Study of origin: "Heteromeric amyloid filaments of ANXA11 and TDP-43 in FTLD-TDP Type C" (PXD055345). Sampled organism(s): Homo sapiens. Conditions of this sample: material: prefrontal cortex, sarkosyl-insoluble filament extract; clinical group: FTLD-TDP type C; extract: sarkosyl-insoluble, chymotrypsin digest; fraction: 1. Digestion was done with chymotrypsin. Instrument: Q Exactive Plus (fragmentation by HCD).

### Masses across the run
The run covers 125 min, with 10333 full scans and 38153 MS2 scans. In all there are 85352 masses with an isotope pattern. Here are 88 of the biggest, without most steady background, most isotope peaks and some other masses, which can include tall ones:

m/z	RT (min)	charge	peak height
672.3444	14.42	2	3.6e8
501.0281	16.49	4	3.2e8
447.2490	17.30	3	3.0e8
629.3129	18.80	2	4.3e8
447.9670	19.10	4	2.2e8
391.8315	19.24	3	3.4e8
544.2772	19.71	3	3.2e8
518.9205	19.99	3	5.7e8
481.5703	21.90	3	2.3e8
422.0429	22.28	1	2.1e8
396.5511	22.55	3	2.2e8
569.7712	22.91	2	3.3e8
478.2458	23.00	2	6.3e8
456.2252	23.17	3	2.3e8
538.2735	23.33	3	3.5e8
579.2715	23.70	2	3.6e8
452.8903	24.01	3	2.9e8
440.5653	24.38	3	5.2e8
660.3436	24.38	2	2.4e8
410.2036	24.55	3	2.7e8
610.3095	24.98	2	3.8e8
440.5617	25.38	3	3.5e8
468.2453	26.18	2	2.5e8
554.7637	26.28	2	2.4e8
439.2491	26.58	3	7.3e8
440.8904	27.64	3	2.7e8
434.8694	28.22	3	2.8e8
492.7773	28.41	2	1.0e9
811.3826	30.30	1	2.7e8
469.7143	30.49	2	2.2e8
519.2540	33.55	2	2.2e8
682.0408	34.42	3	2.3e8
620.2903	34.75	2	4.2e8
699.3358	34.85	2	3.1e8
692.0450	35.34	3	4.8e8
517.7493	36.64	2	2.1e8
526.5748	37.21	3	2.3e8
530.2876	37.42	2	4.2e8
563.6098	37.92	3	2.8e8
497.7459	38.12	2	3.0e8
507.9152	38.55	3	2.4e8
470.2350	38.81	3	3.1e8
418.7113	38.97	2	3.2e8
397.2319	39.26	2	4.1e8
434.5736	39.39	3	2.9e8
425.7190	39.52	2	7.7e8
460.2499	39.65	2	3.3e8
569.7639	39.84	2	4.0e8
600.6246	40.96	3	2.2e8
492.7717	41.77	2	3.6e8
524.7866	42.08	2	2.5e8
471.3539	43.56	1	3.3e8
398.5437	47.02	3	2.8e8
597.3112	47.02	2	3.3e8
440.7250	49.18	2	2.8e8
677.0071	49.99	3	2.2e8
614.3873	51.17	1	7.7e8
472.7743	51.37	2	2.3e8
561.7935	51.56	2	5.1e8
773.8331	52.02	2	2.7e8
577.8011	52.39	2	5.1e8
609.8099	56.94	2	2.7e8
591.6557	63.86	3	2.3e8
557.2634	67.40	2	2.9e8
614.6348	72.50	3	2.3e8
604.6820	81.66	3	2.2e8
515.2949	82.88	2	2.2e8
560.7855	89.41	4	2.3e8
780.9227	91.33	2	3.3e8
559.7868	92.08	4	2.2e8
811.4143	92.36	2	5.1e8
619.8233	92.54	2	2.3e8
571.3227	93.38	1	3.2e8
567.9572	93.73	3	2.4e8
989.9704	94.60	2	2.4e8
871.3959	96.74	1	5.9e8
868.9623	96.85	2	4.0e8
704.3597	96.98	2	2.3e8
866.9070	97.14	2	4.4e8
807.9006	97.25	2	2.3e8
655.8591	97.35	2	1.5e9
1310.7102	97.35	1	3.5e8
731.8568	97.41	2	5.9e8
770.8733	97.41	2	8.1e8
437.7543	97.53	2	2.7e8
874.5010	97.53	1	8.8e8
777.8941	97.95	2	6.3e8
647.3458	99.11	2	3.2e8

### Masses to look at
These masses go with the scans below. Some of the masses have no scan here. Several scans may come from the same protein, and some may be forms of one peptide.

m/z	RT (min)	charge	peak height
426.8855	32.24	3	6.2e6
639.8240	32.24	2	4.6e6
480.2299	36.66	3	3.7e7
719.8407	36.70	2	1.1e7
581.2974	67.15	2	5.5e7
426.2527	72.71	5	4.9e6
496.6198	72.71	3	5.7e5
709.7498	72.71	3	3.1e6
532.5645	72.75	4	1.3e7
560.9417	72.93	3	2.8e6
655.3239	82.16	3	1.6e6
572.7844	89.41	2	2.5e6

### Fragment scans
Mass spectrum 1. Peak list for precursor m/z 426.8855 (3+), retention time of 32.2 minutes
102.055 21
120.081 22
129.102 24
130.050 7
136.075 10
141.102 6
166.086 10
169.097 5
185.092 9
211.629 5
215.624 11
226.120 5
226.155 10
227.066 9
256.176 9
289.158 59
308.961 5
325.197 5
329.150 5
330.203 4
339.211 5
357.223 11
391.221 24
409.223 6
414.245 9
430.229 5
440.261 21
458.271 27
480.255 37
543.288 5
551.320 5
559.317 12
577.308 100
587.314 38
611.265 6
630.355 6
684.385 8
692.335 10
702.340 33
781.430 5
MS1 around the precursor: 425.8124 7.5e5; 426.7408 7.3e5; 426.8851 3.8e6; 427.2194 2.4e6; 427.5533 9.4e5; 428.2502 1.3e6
Ions assigned:
  166.086 y(1)+
  409.223 y(3)+
  480.255 y(4)+
  577.308 y(5)+
  289.158 y(5)++
  692.335 y(6)+
  256.176 b(2)+
  357.223 b(3)+
  458.271 b(4)+
  587.314 b(5)+
  702.340 b(6)+
  120.081 b(2)-NH3++
  339.211 b(3)-H2O+
  440.261 b(4)-H2O+
  559.317 a(5)+
  141.102 PA-CO internal
  169.097 PA internal
  325.197 PAR internal
  102.055 immonium E
Sequence: RVTTEDPARSF - secure
From: Pyruvate carboxylase, mitochondrial (PC, P11498)

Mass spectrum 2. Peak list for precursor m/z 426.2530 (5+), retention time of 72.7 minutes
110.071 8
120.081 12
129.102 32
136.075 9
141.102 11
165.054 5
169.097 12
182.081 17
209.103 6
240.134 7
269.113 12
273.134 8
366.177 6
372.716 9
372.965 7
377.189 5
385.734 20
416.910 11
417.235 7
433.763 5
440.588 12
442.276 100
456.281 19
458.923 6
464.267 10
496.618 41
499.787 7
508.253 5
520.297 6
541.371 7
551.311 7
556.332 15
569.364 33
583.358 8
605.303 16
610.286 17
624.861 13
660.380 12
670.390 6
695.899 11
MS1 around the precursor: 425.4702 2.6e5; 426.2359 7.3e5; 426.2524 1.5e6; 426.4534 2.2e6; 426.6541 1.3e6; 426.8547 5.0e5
Ions assigned:
  442.276 y(7)++
  499.787 y(8)++
  556.332 y(9)++
  624.861 y(10)++
  416.910 y(10)+++
  660.380 y(11)++
  440.588 y(11)+++
  695.899 y(12)++
  464.267 y(12)+++
  496.618 y(13)+++
  520.297 y(14)+++
  456.281 b(4)+
  569.364 b(5)+
  433.763 y(7)-NH3++
  541.371 a(5)+
  141.102 AP-CO internal
  169.097 AP internal
  209.103 AH internal
  240.134 APA internal
  366.177 HLD internal
  377.189 PAAH internal
  605.303 PAAHLD internal
  110.071 immonium H
Sequence: KVVEIAPAAHLDPQLRTRL - secure
From: Pyruvate carboxylase, mitochondrial (PC, P11498)

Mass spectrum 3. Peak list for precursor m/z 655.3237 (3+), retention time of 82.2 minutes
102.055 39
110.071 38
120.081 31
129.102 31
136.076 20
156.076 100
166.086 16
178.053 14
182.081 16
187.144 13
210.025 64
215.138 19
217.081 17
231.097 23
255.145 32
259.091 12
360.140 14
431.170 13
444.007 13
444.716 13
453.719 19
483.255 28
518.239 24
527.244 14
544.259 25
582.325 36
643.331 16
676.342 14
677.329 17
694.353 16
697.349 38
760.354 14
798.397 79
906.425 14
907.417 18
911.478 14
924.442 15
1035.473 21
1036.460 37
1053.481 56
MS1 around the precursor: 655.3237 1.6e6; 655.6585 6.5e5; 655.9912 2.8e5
Ions assigned:
  156.076 y(1)+
  255.145 y(2)+
  483.255 y(4)+
  582.325 y(5)+
  697.349 y(6)+
  798.397 y(7)+
  911.478 y(8)+
  694.353 b(6)+
  924.442 b(8)+
  1053.481 b(9)+
  527.244 b(9)++
  676.342 b(6)-H2O+
  677.329 b(6)-NH3+
  906.425 b(8)-H2O+
  907.417 b(8)-NH3+
  453.719 b(8)-H2O++
  1035.473 b(9)-H2O+
  1036.460 b(9)-NH3+
  518.239 b(9)-H2O++
  187.144 IT-CO internal
  215.138 IT internal
  217.081 TD internal
  231.097 TE internal
  259.091 EE internal
  360.140 TEE internal
  102.055 immonium E
  110.071 immonium H
Sequence: QVEHTVTEEITDVDLVH - secure
From: Pyruvate carboxylase, mitochondrial (PC, P11498)

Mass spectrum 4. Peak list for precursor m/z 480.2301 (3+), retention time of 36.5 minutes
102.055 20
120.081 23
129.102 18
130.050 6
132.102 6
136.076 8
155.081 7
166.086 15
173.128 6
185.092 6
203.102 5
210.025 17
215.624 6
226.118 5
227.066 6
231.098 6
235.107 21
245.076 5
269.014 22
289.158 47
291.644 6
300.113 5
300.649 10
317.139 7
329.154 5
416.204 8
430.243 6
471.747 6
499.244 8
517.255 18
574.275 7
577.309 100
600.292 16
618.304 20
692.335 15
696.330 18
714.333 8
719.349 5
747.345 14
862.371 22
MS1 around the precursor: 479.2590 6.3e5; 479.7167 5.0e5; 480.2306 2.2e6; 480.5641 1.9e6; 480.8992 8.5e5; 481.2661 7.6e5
Compared with scan 1, this peptide measures about 160.03 Da heavier. The peaks in common include that scan's y(1)+, y(5)+, y(5)++ and y(6)+. Moved by the same mass: that scan's b(2)+ to 416.204 (b(3)+ here), b(3)+ to 517.255 (b(4)+ here), b(4)+ to 618.304 (b(5)+ here), b(5)+ to 747.345 (b(6)+ here), b(6)+ to 862.371 (b(7)+ here).
Ions assigned:
  166.086 y(1)+
  577.309 y(5)+
  289.158 y(5)++
  692.335 y(6)+
  317.139 b(2)+
  416.204 b(3)+
  517.255 b(4)+
  618.304 b(5)+
  747.345 b(6)+
  862.371 b(7)+
  235.107 y(2)-H2O+
  300.113 b(2)-NH3+
  499.244 b(4)-H2O+
  600.292 b(5)-H2O+
  300.649 b(5)-H2O++
  719.349 a(6)+
  185.092 TT-H2O internal
  203.102 TT internal
  227.066 ED-H2O internal
  231.098 TE internal
  245.076 ED internal
  102.055 immonium E
  120.081 immonium F
Sequence: C[Carbamidomethyl]RVTTEDPARSF - secure
From: Pyruvate carboxylase, mitochondrial (PC, P11498)

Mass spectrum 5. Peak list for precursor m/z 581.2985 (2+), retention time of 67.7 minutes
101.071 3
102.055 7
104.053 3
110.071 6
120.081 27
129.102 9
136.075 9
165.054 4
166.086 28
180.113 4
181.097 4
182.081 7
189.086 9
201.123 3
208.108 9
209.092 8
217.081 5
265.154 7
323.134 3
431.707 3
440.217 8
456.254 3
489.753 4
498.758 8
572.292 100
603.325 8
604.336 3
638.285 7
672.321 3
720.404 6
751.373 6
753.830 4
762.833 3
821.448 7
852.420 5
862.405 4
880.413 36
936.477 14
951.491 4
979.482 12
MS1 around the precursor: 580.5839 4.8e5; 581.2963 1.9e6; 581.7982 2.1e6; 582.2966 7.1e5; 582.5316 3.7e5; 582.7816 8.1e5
Ions assigned:
  166.086 y(1)+
  265.154 y(2)+
  720.404 y(6)+
  821.448 y(7)+
  936.477 y(8)+
  498.758 b(9)++
  208.108 b(2)-H2O+
  209.092 b(2)-NH3+
  323.134 b(3)-H2O+
  638.285 b(6)-NH3+
  751.373 b(7)-NH3+
  880.413 b(8)-NH3+
  440.217 b(8)-H2O++
  979.482 b(9)-NH3+
  489.753 b(9)-H2O++
  101.071 a(1)+
  572.292 precursor-H2O++
  189.086 DT-CO internal
  217.081 DT internal
  456.254 GRIE internal
  102.055 immonium E
  120.081 immonium F
Sequence: QPDTGRIEVF - secure
From: Pyruvate carboxylase, mitochondrial (PC, P11498)

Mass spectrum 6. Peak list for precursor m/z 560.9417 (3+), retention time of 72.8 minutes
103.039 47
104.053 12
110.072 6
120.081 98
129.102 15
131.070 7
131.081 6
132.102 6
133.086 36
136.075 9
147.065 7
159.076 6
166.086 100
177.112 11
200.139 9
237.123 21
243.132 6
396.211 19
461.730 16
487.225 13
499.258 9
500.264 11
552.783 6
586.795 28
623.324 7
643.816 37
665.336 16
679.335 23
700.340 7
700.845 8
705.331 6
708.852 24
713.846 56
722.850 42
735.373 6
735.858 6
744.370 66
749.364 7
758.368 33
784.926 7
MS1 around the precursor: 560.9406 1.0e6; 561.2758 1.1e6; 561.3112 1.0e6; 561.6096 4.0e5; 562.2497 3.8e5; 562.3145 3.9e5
Ions assigned:
  166.086 y(1)+
  237.123 y(2)+
  487.225 b(5)+
  586.795 b(11)++
  643.816 b(12)++
  679.335 b(13)++
  722.850 b(14)++
  758.368 b(15)++
  713.846 b(14)-H2O++
  749.364 b(15)-H2O++
  131.081 AS-CO internal
  159.076 AS internal
  499.258 RLDN internal
  104.053 immonium M
  120.081 immonium F
Sequence: RSGEGMGIRLDNASAF - probable
From: Pyruvate carboxylase, mitochondrial (PC, P11498)

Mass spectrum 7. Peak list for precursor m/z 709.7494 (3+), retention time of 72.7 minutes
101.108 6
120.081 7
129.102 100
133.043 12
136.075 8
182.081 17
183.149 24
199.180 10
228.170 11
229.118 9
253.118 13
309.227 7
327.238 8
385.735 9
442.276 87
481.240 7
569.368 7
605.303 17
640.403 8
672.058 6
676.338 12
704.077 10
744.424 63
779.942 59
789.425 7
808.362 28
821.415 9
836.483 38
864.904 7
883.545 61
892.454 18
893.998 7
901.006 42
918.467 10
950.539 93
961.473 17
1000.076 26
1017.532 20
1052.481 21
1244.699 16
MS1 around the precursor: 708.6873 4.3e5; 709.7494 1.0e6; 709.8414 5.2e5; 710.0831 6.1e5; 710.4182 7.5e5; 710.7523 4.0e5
Ions assigned:
  883.545 y(7)+
  442.276 y(7)++
  744.424 y(13)++
  779.942 y(14)++
  836.483 y(15)++
  901.006 y(16)++
  950.539 y(17)++
  1000.076 y(18)++
  228.170 b(2)+
  327.238 b(3)+
  569.368 b(5)+
  640.403 b(6)+
  1244.699 b(12)+
  309.227 b(3)-H2O+
  101.108 a(1)+
  704.077 precursor-NH3+++
  229.118 VE internal
  605.303 PAAHLD internal
Sequence: KVVEIAPAAHLDPQLRTRL - probable
From: Pyruvate carboxylase, mitochondrial (PC, P11498)

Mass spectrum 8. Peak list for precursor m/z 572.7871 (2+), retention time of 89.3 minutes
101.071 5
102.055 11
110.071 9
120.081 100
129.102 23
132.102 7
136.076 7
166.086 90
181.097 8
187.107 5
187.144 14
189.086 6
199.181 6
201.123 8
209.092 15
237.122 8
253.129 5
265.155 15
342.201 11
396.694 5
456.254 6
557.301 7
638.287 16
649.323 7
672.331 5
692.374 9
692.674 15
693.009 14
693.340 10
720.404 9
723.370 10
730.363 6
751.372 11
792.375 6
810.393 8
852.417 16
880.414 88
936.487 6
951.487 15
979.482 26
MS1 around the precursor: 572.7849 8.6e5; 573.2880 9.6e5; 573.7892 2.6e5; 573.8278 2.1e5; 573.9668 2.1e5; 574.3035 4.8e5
Against scan 5, the neutral mass is about 17.02 Da lighter. The peaks in common include that scan's y(1)+, y(2)+ and y(6)+.
Ions assigned:
  166.086 y(1)+
  265.155 y(2)+
  720.404 y(6)+
  209.092 b(2)+
  638.287 b(6)+
  751.372 b(7)+
  880.414 b(8)+
  979.482 b(9)+
  181.097 a(2)+
  852.417 a(8)+
  951.487 a(9)+
  342.201 IEV internal
  456.254 GRIE internal
  101.071 immonium Q
  102.055 immonium E
  120.081 immonium F
Sequence: [Gln->pyro-Glu]-QPDTGRIEVF - secure
From: Pyruvate carboxylase, mitochondrial (PC, P11498)

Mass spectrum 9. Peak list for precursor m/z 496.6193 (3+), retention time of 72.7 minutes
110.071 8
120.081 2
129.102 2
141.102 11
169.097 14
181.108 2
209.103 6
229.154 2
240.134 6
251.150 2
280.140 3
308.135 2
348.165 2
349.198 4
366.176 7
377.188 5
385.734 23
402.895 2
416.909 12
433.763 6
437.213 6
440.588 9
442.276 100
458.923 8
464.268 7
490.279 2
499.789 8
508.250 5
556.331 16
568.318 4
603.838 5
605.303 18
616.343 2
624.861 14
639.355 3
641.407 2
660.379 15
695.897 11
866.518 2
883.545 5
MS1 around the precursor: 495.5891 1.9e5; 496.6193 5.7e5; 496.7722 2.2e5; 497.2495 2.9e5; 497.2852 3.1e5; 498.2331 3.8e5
Against scan 7, this peptide measures about 639.39 Da lighter. The two peak together, so the shorter may have broken off the longer in the ion source. The peaks in common include that scan's y(7)+ and y(7)++. Shifted by that mass: scan 7's b(12)+ to 605.303 (b(6)+ here).
Ions assigned:
  883.545 y(7)+
  442.276 y(7)++
  499.789 y(8)++
  556.331 y(9)++
  624.861 y(10)++
  416.909 y(10)+++
  660.379 y(11)++
  440.588 y(11)+++
  695.897 y(12)++
  464.268 y(12)+++
  169.097 b(2)+
  240.134 b(3)+
  377.188 b(4)+
  490.279 b(5)+
  605.303 b(6)+
  641.407 y(5)-NH3+
  866.518 y(7)-NH3+
  433.763 y(7)-NH3++
  616.343 y(10)-NH3++
  141.102 a(2)+
  349.198 a(4)+
  181.108 AH-CO internal
  209.103 AH internal
  251.150 HL internal
  280.140 AAH internal
  366.176 HLD internal
  437.213 AHLD internal
  110.071 immonium H
Sequence: PAAHLDPQLRTRL - secure
From: Pyruvate carboxylase, mitochondrial (PC, P11498)

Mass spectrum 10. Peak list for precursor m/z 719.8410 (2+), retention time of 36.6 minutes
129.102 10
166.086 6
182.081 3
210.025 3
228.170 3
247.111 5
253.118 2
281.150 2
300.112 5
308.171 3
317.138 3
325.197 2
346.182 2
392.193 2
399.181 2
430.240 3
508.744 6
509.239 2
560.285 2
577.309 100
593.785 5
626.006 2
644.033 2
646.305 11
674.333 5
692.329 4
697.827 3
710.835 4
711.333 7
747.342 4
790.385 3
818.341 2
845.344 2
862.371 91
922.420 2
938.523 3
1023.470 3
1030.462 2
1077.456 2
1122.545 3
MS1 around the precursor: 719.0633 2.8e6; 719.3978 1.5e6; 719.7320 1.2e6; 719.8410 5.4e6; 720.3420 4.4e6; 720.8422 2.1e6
The same neutral mass as scan 4, in a different charge state and at about the same time. Shared peaks include that scan's b(2)+, b(6)+, b(7)+, y(1)+, y(5)+ and y(6)+.
Ions assigned:
  166.086 y(1)+
  253.118 y(2)+
  577.309 y(5)+
  692.329 y(6)+
  922.420 y(8)+
  1023.470 y(9)+
  1122.545 y(10)+
  317.138 b(2)+
  747.342 b(6)+
  862.371 b(7)+
  1030.462 b(9)+
  593.785 b(10)++
  392.193 y(3)-NH3+
  560.285 y(5)-NH3+
  300.112 b(2)-NH3+
  399.181 b(3)-NH3+
  845.344 b(7)-NH3+
  710.835 precursor-H2O++
  711.333 precursor-NH3++
  325.197 PAR internal
Sequence: C[Carbamidomethyl]RVTTEDPARSF - secure
From: Pyruvate carboxylase, mitochondrial (PC, P11498)

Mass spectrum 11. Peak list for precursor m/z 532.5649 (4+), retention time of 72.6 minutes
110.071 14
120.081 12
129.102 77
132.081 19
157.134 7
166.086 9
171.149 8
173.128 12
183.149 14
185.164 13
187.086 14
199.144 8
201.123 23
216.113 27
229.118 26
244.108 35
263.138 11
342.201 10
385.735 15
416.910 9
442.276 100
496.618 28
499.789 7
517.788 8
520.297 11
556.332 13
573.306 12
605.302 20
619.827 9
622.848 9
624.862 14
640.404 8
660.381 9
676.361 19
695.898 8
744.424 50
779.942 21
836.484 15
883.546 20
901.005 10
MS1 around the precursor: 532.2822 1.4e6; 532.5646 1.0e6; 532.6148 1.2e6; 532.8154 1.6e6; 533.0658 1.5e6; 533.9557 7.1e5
The same neutral mass as scan 2, at another charge and at about the same time. Recurring here: scan 2's y(8)++, y(9)++, y(10)++, y(10)+++, y(11)++, y(12)++, y(13)+++ and y(14)+++.
Ions assigned:
  883.546 y(7)+
  442.276 y(7)++
  499.789 y(8)++
  556.332 y(9)++
  624.862 y(10)++
  416.910 y(10)+++
  660.381 y(11)++
  695.898 y(12)++
  744.424 y(13)++
  496.618 y(13)+++
  779.942 y(14)++
  520.297 y(14)+++
  836.484 y(15)++
  901.005 y(16)++
  640.404 b(6)+
  622.848 b(12)++
  171.149 VV-CO internal
  199.144 VV internal
  201.123 VE-CO internal
  229.118 VE internal
  342.201 VEI internal
  605.302 PAAHLD internal
  110.071 immonium H
Sequence: KVVEIAPAAHLDPQLRTRL - secure
From: Pyruvate carboxylase, mitochondrial (PC, P11498)

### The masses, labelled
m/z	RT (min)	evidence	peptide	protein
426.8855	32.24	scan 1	RVTTEDPARSF	PC
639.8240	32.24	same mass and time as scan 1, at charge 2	RVTTEDPARSF	PC
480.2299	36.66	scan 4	C[Carbamidomethyl]RVTTEDPARSF	PC
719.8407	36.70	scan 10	C[Carbamidomethyl]RVTTEDPARSF	PC
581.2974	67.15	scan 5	QPDTGRIEVF	PC
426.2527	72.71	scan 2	KVVEIAPAAHLDPQLRTRL	PC
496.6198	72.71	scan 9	PAAHLDPQLRTRL	PC
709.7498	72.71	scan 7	KVVEIAPAAHLDPQLRTRL	PC
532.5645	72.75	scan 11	KVVEIAPAAHLDPQLRTRL	PC
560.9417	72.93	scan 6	RSGEGMGIRLDNASAF	PC
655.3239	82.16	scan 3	QVEHTVTEEITDVDLVH	PC
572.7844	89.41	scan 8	[Gln->pyro-Glu]-QPDTGRIEVF	PC

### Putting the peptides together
- Scans 1, 2, 3, 4, 5, 6, 7, 8, 9, 10 and 11: 7 peptides of Pyruvate carboxylase, mitochondrial (PC, P11498). These scans cover residues 273-291, 330-346 and 376-413 of its 1178 residues.